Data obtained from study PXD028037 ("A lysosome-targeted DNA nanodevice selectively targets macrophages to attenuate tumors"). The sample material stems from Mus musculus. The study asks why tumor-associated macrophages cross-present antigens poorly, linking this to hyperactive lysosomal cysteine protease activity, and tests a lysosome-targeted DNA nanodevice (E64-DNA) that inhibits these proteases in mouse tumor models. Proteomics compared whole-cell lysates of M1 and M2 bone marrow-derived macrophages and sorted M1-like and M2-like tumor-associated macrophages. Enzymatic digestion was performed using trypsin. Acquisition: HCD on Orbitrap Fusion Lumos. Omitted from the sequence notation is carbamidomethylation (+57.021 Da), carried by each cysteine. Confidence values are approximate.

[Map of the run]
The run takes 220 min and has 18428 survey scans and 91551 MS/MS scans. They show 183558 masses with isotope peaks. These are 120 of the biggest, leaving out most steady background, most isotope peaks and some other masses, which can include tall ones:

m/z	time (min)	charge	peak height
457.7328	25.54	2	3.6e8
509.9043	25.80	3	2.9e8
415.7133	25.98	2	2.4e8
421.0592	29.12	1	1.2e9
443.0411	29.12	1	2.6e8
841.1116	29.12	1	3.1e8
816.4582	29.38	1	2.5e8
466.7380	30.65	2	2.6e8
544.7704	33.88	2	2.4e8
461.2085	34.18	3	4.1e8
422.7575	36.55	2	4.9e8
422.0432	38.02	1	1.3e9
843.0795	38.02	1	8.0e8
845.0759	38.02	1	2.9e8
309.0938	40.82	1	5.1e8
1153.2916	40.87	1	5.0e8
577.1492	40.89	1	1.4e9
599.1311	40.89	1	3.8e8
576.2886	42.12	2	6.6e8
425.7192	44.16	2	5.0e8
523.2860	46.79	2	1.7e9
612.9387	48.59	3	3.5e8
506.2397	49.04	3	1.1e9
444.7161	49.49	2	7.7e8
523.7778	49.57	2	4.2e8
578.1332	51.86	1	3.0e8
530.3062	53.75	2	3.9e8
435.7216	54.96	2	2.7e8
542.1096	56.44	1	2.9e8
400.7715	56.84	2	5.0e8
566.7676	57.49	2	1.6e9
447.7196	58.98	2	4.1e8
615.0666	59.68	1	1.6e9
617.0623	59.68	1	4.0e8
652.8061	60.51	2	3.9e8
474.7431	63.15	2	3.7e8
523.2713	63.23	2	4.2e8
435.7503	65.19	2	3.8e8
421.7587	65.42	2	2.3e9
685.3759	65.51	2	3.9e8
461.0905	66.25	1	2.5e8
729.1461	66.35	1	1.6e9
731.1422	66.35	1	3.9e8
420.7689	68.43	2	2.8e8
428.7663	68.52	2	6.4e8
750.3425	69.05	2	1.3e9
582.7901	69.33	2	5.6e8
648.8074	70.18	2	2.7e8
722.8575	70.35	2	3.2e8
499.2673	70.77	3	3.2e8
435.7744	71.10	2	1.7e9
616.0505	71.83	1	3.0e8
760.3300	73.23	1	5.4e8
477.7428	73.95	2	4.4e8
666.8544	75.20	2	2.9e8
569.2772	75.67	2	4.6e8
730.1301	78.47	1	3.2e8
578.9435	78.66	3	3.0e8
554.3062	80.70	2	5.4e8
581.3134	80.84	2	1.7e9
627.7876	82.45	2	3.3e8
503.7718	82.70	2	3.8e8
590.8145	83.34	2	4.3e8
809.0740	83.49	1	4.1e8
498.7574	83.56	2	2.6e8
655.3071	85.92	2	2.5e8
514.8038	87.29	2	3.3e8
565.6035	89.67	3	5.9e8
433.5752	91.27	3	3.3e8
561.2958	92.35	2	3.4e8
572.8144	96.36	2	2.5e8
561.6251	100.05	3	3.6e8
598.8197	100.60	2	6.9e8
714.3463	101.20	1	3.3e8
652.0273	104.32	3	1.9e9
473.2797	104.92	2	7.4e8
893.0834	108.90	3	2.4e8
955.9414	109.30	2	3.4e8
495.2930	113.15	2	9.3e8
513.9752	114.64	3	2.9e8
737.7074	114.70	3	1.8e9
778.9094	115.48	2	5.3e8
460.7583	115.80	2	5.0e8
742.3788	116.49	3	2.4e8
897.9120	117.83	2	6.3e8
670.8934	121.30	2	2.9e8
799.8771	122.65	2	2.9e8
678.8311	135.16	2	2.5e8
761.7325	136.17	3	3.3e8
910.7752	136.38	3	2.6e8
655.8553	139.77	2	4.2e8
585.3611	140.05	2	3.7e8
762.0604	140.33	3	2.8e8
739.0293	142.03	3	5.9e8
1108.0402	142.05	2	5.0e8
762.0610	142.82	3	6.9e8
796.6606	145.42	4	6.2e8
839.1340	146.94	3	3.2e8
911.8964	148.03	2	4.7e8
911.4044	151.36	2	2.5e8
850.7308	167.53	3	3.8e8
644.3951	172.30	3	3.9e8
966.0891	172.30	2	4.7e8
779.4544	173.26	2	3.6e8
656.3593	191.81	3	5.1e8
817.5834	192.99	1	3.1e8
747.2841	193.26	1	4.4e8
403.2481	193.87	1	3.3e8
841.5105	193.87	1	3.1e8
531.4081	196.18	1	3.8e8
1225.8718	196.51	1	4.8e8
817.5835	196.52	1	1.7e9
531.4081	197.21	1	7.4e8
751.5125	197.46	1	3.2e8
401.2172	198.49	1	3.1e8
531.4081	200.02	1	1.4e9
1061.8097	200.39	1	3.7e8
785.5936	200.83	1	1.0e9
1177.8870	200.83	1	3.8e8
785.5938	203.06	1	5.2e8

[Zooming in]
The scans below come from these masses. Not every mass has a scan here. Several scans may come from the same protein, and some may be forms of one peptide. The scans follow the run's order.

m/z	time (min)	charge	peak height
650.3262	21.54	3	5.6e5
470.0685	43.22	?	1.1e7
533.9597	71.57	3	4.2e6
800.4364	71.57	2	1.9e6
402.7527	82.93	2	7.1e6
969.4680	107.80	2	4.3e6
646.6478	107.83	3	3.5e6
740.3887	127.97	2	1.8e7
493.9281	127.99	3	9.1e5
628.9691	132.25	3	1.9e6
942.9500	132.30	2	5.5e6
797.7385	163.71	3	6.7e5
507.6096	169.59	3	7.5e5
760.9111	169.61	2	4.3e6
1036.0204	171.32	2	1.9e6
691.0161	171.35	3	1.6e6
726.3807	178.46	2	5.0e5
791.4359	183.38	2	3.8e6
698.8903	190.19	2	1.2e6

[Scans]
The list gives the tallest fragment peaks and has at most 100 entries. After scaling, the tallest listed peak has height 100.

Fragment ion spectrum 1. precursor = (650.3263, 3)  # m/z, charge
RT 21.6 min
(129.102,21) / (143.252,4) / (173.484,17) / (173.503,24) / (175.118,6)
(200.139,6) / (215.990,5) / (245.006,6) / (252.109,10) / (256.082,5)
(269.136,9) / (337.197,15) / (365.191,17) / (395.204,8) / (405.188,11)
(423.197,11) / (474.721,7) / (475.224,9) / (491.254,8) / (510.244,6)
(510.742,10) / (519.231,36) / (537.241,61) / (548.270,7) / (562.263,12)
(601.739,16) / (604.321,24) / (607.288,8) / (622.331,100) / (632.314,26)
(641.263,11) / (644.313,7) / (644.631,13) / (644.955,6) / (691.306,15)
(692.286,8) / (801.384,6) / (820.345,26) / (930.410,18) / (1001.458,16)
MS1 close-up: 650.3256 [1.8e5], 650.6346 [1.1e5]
Fragment assignments: none made
Candidate peptides: none found

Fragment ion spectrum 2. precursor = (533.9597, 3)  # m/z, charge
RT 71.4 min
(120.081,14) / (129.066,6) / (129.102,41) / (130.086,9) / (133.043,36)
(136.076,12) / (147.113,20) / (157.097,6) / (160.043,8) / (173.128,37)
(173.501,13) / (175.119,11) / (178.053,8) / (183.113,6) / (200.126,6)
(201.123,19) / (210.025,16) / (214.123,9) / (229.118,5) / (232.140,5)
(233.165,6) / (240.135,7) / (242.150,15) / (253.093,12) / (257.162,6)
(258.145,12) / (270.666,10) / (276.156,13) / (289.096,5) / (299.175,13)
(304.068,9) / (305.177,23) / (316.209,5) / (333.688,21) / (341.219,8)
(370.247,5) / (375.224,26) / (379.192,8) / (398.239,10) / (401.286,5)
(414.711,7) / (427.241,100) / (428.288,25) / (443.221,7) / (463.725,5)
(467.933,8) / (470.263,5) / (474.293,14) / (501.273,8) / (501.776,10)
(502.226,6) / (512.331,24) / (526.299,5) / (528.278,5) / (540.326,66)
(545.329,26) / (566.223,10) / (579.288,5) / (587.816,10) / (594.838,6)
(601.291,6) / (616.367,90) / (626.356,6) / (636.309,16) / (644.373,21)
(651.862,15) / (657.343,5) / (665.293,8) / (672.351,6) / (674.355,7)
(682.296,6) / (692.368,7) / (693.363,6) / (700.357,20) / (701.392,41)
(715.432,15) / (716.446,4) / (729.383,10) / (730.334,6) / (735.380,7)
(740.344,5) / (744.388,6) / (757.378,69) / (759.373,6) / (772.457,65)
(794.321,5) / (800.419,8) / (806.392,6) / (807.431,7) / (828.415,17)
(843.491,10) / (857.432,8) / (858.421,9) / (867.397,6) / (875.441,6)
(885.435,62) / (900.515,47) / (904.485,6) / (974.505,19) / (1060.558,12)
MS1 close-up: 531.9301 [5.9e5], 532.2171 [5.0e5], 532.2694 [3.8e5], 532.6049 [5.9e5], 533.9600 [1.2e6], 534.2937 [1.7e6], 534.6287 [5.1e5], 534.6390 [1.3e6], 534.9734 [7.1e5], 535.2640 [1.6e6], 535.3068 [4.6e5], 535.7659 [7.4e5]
Fragment assignments:
147.11,y1
276.16,y2
375.22,y3
474.29,y4
545.33,y5
616.37,y6
715.43,y7
772.46,y8
843.49,y9
900.52,y10
427.24,b4
214.12,b4++
540.33,b5
270.67,b5++
700.36,b6
757.38,b7
379.19,b7++
828.42,b8
414.71,b8++
885.44,b9
443.22,b9++
528.28,b11++
129.10,y1-H2O
130.09,y1-NH3
258.15,y2-H2O
740.34,b7-NH3
512.33,a5
729.38,a7
800.42,a8
129.07,GA internal
157.10,GV internal
242.15,QL internal
289.10,CGA internal
341.22,VAAV internal
133.04,C(cam) immonium
Candidate peptides:
1. RAAQLCGAGVAAVVEK (confident)
Probable co-eluting peptide: IDKTDYMVGSYGPR/3 at m/z 534.59, with y1 175.12, b2 229.12, y5 579.29, y6 636.31, y7 735.38, b7 867.40

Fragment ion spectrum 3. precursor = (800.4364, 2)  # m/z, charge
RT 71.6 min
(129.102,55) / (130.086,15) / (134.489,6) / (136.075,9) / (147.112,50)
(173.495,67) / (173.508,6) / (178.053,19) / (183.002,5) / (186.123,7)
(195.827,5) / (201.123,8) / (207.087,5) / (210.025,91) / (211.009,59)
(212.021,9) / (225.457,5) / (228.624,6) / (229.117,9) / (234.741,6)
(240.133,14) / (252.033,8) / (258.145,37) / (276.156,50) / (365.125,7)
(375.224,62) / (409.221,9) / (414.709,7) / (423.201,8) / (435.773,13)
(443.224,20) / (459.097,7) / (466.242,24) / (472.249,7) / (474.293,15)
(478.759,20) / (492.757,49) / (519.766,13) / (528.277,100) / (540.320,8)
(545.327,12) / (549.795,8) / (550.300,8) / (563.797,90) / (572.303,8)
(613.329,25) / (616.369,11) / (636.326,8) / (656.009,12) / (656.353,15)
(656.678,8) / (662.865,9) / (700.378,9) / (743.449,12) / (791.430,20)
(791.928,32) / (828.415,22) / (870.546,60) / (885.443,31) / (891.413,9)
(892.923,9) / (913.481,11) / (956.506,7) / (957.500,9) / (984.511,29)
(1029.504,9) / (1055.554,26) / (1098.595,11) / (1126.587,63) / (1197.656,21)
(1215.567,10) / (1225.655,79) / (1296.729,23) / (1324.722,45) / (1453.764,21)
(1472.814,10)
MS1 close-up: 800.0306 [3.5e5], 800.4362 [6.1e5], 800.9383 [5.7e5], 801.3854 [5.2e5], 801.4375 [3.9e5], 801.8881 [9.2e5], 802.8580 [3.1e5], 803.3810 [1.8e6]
The same neutral mass as scan 2, at another charge and at about the same time. Shared peaks include scan 2's b9++, b11++, y1, y2, y3, y4, y5 and y6.
Fragment assignments:
147.11,y1
276.16,y2
375.22,y3
474.29,y4
545.33,y5
616.37,y6
540.32,b5
828.42,b8
414.71,b8++
885.44,b9
443.22,b9++
984.51,b10
492.76,b10++
1055.55,b11
528.28,b11++
1126.59,b12
563.80,b12++
1225.66,b13
613.33,b13++
1324.72,b14
662.87,b14++
1453.76,b15
129.10,y1-H2O
130.09,y1-NH3
258.15,y2-H2O
519.77,b11-NH3++
1098.60,a12
1197.66,a13
1296.73,a14
791.43,p-H2O++
791.93,p-NH3++
Candidate peptides:
1. RAAQLCGAGVAAVVEK (confident)

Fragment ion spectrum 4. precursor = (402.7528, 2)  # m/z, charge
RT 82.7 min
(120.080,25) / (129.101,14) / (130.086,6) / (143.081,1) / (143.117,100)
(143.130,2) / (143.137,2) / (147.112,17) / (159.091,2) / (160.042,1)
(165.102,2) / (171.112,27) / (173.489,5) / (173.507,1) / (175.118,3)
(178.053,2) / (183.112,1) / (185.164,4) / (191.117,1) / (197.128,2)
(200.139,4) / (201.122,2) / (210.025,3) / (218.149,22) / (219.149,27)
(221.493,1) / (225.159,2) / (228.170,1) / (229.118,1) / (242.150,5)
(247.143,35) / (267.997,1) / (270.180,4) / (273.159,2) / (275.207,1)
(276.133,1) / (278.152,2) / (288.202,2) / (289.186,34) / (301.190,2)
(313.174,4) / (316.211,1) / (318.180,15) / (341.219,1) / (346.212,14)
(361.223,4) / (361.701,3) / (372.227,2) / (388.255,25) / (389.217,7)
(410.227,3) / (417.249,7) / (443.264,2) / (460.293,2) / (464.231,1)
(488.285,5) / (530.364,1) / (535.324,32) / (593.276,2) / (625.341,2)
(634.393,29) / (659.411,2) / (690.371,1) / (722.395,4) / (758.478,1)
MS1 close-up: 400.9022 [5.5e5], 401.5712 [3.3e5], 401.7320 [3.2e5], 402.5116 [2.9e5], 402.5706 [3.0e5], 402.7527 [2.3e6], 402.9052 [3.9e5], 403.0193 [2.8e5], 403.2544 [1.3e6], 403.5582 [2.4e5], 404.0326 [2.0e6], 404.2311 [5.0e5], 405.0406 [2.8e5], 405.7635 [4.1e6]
Fragment assignments:
147.11,y1
388.26,y4
535.32,y5
346.21,y7++
270.18,b3
417.25,b4
488.29,b5
129.10,y1-H2O
130.09,y1-NH3
228.17,y2-H2O
185.16,a2
460.29,a5
242.15,AAV internal
276.13,GFA internal
389.22,FAAV internal
120.08,F immonium
Candidate peptides:
1. IVGFAAVK (tentative)
2. IGVFAAVK (doubtful)
3. GVFIVAAK (doubtful)

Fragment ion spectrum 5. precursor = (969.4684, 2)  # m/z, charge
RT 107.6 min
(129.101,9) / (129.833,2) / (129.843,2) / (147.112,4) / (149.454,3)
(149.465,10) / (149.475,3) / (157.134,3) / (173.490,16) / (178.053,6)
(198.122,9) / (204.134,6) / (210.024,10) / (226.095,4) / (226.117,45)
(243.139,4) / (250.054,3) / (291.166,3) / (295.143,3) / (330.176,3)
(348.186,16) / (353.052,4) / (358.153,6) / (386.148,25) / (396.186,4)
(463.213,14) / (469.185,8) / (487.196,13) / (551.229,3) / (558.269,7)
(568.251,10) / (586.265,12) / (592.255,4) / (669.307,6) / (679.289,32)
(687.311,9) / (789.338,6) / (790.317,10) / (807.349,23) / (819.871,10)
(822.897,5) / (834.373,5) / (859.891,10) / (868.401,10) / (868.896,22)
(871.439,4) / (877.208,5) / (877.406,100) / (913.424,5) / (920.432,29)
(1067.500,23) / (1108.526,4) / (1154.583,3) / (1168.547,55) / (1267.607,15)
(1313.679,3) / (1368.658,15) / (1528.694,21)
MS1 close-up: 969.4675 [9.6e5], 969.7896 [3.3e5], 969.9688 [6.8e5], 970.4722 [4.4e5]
Fragment assignments:
147.11,y1
204.13,y2
291.17,y3
348.19,y4
463.21,y5
592.26,y6
679.29,y7
807.35,y8
920.43,y9
1067.50,y10
1168.55,y11
1267.61,y12
1368.66,y13
1528.69,y14
877.41,y16++
871.44,b8
129.10,y1-H2O
330.18,y4-H2O
789.34,y8-H2O
790.32,y8-NH3
819.87,y15-H2O++
868.40,y16-H2O++
868.90,y16-NH3++
157.13,a2
198.12,PQ-CO internal
226.12,PQ internal
386.15,PQC internal
487.20,PQCT internal
586.27,PQCTV internal
687.31,PQCTVT internal
Candidate peptides:
1. LAPQCTVTFLQSEDGSGK (confident)

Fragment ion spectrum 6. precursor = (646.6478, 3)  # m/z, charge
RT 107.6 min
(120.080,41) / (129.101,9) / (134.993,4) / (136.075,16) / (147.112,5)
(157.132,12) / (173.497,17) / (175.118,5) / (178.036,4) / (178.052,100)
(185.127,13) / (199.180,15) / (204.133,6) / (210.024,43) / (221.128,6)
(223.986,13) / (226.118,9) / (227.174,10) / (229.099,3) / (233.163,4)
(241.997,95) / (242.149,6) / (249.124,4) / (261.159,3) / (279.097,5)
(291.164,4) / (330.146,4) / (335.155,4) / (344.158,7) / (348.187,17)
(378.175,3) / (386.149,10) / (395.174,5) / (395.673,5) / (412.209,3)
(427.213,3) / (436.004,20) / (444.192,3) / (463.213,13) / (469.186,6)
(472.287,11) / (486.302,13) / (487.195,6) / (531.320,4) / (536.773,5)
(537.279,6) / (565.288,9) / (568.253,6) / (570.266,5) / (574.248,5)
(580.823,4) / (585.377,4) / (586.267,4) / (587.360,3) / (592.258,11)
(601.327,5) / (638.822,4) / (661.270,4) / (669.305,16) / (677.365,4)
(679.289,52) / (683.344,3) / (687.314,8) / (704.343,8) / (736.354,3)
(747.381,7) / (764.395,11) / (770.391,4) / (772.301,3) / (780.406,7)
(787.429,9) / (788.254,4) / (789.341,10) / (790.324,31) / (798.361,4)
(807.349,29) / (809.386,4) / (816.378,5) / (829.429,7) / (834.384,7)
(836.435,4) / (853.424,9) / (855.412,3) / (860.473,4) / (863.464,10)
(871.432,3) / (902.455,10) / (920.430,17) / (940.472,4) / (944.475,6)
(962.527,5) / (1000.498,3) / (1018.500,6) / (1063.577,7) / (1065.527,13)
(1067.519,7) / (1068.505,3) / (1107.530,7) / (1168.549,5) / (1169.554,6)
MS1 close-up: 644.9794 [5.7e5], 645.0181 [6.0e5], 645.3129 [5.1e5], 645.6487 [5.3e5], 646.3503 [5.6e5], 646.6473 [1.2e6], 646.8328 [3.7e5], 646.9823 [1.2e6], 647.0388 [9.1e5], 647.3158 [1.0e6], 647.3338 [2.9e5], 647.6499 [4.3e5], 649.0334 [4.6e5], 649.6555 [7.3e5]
Same neutral mass as scan 5, in a different charge state and at about the same time. Shared peaks include scan 5's y4, y5, y6, y7, y8, y9, y10 and y11.
Fragment assignments:
147.11,y1
204.13,y2
291.16,y3
348.19,y4
463.21,y5
592.26,y6
679.29,y7
807.35,y8
920.43,y9
1067.52,y10
1168.55,y11
185.13,b2
570.27,b5
770.39,b7
871.43,b8
1018.50,b9
129.10,y1-H2O
574.25,y6-H2O
661.27,y7-H2O
789.34,y8-H2O
790.32,y8-NH3
395.17,y8-H2O++
853.42,b8-H2O
1000.50,b9-H2O
157.13,a2
386.15,PQC internal
487.20,PQCT internal
586.27,PQCTV internal
687.31,PQCTVT internal
120.08,F immonium
395.67,y8-H2O++ isotope
1169.55,y11 isotope
Candidate peptides:
1. LAPQCTVTFLQSEDGSGK (confident)

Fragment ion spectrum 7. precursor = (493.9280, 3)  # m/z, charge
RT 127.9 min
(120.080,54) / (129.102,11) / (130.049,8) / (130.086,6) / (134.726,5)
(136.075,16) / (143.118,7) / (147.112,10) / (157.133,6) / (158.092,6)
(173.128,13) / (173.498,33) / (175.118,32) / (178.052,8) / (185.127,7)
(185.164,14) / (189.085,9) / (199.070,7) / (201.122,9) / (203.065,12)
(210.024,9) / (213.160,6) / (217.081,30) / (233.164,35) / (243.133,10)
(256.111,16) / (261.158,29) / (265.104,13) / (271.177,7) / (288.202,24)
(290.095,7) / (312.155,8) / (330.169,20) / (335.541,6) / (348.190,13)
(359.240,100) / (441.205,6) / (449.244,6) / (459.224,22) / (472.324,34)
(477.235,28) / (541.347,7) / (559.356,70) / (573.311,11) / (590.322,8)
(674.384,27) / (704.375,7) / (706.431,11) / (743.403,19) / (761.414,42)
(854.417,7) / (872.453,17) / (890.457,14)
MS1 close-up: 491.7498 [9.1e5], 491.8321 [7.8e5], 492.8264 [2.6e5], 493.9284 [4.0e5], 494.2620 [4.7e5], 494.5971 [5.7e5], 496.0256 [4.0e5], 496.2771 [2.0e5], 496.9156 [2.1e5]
Fragment assignments:
175.12,y1
288.20,y2
359.24,y3
472.32,y4
559.36,y5
674.38,y6
761.41,y7
890.46,y8
261.16,b2
348.19,b3
477.24,b4
590.32,b5
158.09,y1-NH3
271.18,y2-NH3
541.35,y5-H2O
743.40,y7-H2O
872.45,y8-H2O
459.22,b4-H2O
233.16,a2
157.13,LA-CO internal
173.13,LS-CO internal
185.13,LA internal
189.09,SE-CO internal
199.07,SE-H2O internal
201.12,LS internal
203.07,SD internal
217.08,SE internal
243.13,EI internal
290.10,SDS internal
120.08,F immonium
Candidate peptides:
1. FLSEIESDSLALR (confident)

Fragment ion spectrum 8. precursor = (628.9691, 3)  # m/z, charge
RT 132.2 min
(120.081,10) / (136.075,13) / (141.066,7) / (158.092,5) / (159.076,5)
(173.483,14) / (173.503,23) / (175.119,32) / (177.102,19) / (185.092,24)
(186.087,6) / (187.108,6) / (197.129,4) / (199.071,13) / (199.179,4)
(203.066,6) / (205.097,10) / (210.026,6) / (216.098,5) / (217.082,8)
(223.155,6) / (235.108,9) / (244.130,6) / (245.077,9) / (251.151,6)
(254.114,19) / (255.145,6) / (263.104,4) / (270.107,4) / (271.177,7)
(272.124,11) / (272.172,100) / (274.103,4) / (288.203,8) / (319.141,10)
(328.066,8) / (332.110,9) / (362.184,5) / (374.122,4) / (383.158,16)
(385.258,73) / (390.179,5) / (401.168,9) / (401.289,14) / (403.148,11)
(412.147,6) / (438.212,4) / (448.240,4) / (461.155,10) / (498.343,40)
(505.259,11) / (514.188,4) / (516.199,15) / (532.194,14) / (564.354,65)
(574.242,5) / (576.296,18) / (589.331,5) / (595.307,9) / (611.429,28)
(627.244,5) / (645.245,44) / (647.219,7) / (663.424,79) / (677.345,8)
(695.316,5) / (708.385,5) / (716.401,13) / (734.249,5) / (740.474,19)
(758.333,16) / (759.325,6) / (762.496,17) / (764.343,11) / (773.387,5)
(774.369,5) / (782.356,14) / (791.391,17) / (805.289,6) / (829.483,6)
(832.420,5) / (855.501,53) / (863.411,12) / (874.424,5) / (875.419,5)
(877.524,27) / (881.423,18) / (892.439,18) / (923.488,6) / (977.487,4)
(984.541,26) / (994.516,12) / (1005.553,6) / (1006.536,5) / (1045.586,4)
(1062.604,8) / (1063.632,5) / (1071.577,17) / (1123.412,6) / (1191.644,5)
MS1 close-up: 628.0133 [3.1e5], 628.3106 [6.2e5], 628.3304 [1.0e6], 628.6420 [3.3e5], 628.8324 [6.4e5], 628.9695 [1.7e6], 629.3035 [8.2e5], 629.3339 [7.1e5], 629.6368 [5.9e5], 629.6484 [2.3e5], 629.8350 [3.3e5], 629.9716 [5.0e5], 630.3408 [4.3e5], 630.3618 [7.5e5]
Fragment assignments:
175.12,y1
288.20,y2
401.29,y3
564.35,y4
663.42,y5
762.50,y6
877.52,y7
1062.60,y9
1191.64,y10
205.10,b2
319.14,b3
390.18,b4
1123.41,b11
158.09,y1-NH3
271.18,y2-NH3
1045.59,y9-NH3
805.29,b8-H2O
177.10,a2
362.18,a4
216.10,ASG internal
120.08,F immonium
136.08,Y immonium
Candidate peptides:
1. GFNASGCEGQDVVYLLR (confident)

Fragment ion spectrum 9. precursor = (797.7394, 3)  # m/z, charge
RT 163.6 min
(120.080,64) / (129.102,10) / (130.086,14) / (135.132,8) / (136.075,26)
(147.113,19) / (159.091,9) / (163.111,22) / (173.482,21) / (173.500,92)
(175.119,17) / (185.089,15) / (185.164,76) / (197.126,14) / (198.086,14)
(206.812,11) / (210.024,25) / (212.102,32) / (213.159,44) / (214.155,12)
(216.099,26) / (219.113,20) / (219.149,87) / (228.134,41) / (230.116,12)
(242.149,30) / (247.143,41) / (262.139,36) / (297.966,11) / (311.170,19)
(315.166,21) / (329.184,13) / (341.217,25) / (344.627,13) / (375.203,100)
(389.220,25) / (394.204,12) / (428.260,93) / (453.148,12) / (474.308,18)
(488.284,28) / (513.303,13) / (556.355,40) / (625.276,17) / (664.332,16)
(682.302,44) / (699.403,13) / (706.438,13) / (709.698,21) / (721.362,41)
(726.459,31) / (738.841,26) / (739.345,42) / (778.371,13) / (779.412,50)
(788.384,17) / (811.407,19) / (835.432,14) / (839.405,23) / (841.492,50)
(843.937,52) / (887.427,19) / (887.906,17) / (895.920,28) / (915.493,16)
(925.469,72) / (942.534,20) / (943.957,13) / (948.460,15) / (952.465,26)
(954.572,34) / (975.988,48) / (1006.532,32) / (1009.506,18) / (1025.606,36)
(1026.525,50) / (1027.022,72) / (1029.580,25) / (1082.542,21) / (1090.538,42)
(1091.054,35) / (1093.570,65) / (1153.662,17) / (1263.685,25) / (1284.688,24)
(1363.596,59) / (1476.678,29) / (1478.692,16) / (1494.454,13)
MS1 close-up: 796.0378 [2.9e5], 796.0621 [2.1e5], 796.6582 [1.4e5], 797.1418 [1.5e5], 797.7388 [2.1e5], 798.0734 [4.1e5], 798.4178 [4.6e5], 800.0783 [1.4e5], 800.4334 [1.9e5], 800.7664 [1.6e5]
Fragment assignments:
147.11,y1
262.14,y2
664.33,y6
811.41,y7
948.46,y8
1363.60,y12
682.30,y12++
1476.68,y13
738.84,y13++
788.38,y14++
895.92,y16++
952.47,y17++
247.14,b2
375.20,b3
488.28,b4
129.10,y1-H2O
130.09,y1-NH3
943.96,y17-NH3++
219.15,a2
311.17,INT-H2O internal
315.17,NTV internal
329.18,INT internal
341.22,VQL internal
120.08,F immonium
739.35,y13++ isotope
Candidate peptides:
1. FVQLINTVLN[Deamidated]GDQHFMSALDK (fairly confident)
2. FVQLINTVLNGDQ[Deamidated]HFMSALDK (doubtful)
These differ only in where the modification sits.

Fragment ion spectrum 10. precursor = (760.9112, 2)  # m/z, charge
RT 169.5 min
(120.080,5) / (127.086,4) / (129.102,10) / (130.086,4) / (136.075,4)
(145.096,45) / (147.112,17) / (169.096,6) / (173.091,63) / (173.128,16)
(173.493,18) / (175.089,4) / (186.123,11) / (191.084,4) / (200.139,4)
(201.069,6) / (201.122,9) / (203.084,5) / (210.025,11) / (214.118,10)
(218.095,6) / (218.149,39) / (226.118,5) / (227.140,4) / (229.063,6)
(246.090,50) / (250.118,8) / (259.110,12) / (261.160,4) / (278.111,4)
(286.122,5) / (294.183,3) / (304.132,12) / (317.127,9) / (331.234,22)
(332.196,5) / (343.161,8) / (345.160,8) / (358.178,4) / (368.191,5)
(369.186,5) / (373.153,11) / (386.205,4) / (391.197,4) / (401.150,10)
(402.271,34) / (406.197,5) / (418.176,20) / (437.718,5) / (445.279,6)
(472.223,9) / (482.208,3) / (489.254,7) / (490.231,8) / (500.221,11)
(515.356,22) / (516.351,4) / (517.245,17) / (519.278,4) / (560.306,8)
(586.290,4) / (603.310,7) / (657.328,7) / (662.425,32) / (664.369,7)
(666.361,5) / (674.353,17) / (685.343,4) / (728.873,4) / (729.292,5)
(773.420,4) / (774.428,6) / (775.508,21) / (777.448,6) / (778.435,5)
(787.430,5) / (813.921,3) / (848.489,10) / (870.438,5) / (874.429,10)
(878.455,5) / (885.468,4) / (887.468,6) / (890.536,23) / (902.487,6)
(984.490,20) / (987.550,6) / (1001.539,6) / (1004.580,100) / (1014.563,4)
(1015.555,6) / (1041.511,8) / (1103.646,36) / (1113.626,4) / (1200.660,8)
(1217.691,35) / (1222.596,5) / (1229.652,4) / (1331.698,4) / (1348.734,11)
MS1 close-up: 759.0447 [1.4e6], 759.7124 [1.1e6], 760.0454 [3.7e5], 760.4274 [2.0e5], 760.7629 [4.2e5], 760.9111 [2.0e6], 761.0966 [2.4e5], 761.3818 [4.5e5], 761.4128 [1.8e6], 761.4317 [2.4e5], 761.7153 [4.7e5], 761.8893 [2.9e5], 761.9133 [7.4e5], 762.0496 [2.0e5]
Fragment assignments:
147.11,y1
218.15,y2
331.23,y3
402.27,y4
515.36,y5
662.43,y6
775.51,y7
890.54,y8
1004.58,y9
1103.65,y10
1217.69,y11
1348.73,y12
173.09,b2
304.13,b3
418.18,b4
517.25,b5
129.10,y1-H2O
130.09,y1-NH3
200.14,y2-H2O
201.12,y2-NH3
987.55,y9-NH3
1200.66,y11-NH3
1331.70,y12-NH3
666.36,y12-NH3++
286.12,b3-H2O
401.15,b4-NH3
500.22,b5-NH3
729.29,b7-NH3
145.10,a2
175.09,AM-CO internal
186.12,NV-CO internal
203.08,AM internal
214.12,NV internal
218.10,MN-CO internal
246.09,MN internal
261.16,LF internal
317.13,AMN internal
332.20,FLA internal
343.16,NDL internal
345.16,MNV internal
445.28,LFLA internal
490.23,NDLF internal
120.08,F immonium
Candidate peptides:
1. TAMNVNDLFLAIAK (confident)

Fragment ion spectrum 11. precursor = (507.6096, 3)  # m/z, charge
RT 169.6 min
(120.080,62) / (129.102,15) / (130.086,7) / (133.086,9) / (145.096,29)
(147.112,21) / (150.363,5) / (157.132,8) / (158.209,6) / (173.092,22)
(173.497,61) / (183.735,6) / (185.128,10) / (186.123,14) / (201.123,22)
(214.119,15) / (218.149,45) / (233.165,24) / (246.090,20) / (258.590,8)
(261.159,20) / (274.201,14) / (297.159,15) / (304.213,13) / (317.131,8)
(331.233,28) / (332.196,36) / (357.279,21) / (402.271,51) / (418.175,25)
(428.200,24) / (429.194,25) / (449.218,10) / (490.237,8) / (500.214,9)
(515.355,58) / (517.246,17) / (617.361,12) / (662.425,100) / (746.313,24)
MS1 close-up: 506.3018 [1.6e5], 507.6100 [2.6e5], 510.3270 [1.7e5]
The same neutral mass as scan 10, at another charge and at about the same time. The peaks in common include scan 10's b4, b5, y1, y2, y3, y4, y5 and y6.
Fragment assignments:
147.11,y1
218.15,y2
331.23,y3
402.27,y4
515.36,y5
662.43,y6
173.09,b2
418.18,b4
517.25,b5
746.31,b7
129.10,y1-H2O
130.09,y1-NH3
201.12,y2-NH3
500.21,b5-NH3
145.10,a2
157.13,LA-CO internal
185.13,LA internal
186.12,NV-CO internal
214.12,NV internal
233.17,LF-CO internal
246.09,MN internal
261.16,LF internal
332.20,FLA internal
120.08,F immonium
Candidate peptides:
1. TAMNVNDLFLAIAK (confident)

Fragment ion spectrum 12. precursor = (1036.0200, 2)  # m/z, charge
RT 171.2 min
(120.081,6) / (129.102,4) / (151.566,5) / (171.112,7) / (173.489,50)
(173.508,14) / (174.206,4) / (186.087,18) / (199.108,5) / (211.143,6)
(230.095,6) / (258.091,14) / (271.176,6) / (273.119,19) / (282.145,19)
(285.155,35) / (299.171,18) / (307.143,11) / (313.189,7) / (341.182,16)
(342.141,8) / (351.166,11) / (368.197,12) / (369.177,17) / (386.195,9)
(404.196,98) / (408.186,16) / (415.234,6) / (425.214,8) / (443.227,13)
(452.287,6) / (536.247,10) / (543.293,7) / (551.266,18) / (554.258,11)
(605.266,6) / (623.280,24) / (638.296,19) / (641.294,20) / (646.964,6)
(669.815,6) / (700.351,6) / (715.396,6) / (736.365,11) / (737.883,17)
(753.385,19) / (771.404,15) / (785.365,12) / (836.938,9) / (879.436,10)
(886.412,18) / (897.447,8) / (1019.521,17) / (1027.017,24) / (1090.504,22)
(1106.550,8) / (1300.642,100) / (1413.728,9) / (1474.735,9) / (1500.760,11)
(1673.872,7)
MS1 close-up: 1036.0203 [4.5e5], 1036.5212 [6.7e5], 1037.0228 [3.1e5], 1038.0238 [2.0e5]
Fragment assignments:
307.14,y2
404.20,y3
551.27,y4
638.30,y5
785.37,y6
886.41,y7
1090.50,y9
1300.64,y11
1413.73,y12
1500.76,y13
186.09,b2
299.17,b3
443.23,b5
771.40,b8
129.10,y1-H2O
282.15,b3-NH3
368.20,b4-H2O
369.18,b4-NH3
425.21,b5-H2O
554.26,b6-NH3
641.29,b7-NH3
753.39,b8-H2O
271.18,a3
415.23,a5
1027.02,p-H2O++
171.11,GL internal
211.14,LP internal
230.10,PC-CO internal
258.09,PC internal
273.12,SGQ internal
120.08,F immonium
Candidate peptides:
1. QGLSGQSLPLGFTFSFPCK (confident)

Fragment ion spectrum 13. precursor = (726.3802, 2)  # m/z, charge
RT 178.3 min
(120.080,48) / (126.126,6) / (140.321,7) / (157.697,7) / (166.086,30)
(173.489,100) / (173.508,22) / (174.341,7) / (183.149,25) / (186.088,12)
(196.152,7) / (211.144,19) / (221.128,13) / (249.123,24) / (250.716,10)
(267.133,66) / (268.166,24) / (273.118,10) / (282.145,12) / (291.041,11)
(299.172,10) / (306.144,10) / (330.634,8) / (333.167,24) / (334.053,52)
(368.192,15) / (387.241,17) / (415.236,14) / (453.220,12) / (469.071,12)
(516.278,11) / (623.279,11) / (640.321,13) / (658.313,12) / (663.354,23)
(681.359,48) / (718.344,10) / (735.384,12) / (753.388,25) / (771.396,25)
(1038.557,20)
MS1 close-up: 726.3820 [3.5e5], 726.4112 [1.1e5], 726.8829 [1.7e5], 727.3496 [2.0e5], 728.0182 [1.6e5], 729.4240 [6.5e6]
Against scan 12, this peptide measures about 619.28 Da lighter. Recurring here: scan 12's b2, b3 and b8. Shifted by that mass: scan 12's y6 to 166.09 (y1 here), y7 to 267.13 (y2 here), y11 to 681.36 (y6 here).
Fragment assignments:
166.09,y1
267.13,y2
681.36,y6
186.09,b2
299.17,b3
658.31,b7
771.40,b8
1038.56,b11
249.12,y2-H2O
663.35,y6-H2O
282.15,b3-NH3
368.19,b4-H2O
753.39,b8-H2O
183.15,LP-CO internal
211.14,LP internal
268.17,PLG internal
273.12,SGQ internal
306.14,GFT internal
415.24,PLGF internal
516.28,PLGFT internal
120.08,F immonium
Candidate peptides:
1. QGLSGQSLPLGFTF (confident)

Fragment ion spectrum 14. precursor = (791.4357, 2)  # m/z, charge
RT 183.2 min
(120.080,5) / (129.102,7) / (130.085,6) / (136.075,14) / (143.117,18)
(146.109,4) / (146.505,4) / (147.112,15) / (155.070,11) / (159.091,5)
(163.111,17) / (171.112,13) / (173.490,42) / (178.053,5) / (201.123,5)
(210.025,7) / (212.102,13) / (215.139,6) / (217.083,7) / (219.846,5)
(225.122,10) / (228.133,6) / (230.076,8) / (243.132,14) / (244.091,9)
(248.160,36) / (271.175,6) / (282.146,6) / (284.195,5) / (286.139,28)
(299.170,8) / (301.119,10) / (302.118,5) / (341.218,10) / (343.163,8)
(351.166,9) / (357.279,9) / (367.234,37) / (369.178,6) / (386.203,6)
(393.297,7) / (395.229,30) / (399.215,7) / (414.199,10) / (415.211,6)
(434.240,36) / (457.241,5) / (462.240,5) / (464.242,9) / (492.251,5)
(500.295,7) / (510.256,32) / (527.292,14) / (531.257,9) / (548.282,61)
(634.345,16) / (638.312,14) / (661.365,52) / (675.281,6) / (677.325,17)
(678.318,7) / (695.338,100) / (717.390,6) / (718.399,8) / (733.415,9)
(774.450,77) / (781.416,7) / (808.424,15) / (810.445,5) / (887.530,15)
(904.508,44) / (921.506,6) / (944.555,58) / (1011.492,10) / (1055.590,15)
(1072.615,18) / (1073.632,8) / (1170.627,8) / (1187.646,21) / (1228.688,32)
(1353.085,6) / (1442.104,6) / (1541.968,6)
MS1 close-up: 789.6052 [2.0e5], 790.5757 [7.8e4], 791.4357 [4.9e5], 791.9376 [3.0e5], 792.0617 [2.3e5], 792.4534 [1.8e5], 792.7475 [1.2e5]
Fragment assignments:
147.11,y1
248.16,y2
434.24,y3
548.28,y4
661.37,y5
774.45,y6
887.53,y7
944.56,y8
1072.62,y9
1187.65,y10
225.12,b2
282.15,b3
395.23,b4
510.26,b5
638.31,b6
695.34,b7
808.42,b8
921.51,b9
129.10,y1-H2O
130.09,y1-NH3
531.26,y4-NH3
1055.59,y9-NH3
1170.63,y10-NH3
492.25,b5-H2O
677.33,b7-H2O
678.32,b7-NH3
367.23,a4
143.12,LG-CO internal
171.11,LG internal
228.13,LN internal
244.09,DQ internal
284.20,LGL internal
286.14,GLD internal
299.17,QGI internal
341.22,LLN internal
414.20,GLDQ internal
159.09,W immonium
Candidate peptides:
1. [Gln->pyro-Glu]-QLGLDQGILLNWTK (confident)

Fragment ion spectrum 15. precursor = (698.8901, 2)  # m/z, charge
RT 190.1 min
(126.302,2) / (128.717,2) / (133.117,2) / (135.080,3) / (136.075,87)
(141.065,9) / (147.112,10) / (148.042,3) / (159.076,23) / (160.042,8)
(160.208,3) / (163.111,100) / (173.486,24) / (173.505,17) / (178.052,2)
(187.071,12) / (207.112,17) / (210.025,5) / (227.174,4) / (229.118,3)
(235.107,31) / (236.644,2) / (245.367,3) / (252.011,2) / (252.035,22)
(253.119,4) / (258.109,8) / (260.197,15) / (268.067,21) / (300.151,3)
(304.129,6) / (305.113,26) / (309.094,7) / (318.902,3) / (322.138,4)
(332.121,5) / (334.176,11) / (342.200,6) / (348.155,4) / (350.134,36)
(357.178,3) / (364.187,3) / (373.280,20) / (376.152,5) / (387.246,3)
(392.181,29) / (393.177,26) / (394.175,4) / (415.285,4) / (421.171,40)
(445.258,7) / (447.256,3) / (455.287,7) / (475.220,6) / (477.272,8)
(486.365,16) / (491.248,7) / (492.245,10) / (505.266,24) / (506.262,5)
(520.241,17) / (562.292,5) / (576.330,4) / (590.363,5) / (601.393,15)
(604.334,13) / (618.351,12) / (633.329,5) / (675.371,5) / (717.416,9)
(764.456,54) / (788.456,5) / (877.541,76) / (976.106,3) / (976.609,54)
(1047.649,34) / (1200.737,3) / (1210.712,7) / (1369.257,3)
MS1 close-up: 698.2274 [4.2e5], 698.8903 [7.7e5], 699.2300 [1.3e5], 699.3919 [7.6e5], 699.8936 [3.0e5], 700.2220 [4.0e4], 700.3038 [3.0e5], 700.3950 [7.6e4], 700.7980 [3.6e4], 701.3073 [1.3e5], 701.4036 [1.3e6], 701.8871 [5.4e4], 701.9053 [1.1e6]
Fragment assignments: none made
Candidate peptides: unknown

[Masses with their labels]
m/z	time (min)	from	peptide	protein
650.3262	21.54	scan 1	no label	-
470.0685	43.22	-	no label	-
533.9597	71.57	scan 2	RAAQLCGAGVAAVVEK	Hk3
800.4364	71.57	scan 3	RAAQLCGAGVAAVVEK	Hk3
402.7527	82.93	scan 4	IVGFAAVK (only a guess)	Syne1, if the peptide is right
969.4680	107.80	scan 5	LAPQCTVTFLQSEDGSGK	Hk3
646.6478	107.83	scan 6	LAPQCTVTFLQSEDGSGK	Hk3
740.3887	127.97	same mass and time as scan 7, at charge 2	FLSEIESDSLALR	Hk3
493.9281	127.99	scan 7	FLSEIESDSLALR	Hk3
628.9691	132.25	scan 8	GFNASGCEGQDVVYLLR	Hk3
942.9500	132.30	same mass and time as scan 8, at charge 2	GFNASGCEGQDVVYLLR	Hk3
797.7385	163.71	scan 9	FVQLINTVLN[Deamidated]GDQHFMSALDK (site uncertain)	Cul2
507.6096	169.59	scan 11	TAMNVNDLFLAIAK	Rab5b
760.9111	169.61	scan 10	TAMNVNDLFLAIAK	Rab5b
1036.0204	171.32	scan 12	QGLSGQSLPLGFTFSFPCK	Hk3
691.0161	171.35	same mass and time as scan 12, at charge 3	QGLSGQSLPLGFTFSFPCK	Hk3
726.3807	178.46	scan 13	QGLSGQSLPLGFTF	Hk3
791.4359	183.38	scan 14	[Gln->pyro-Glu]-QLGLDQGILLNWTK	Hk3
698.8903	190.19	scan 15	no label	-

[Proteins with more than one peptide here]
- Scans 2, 3, 5, 6, 7, 8, 12, 13 and 14: 7 peptides of Hexokinase-3 (Hk3, Q3TRM8). These scans cover residues 594-643, 791-803, 834-849 and 887-904 of its 922 residues.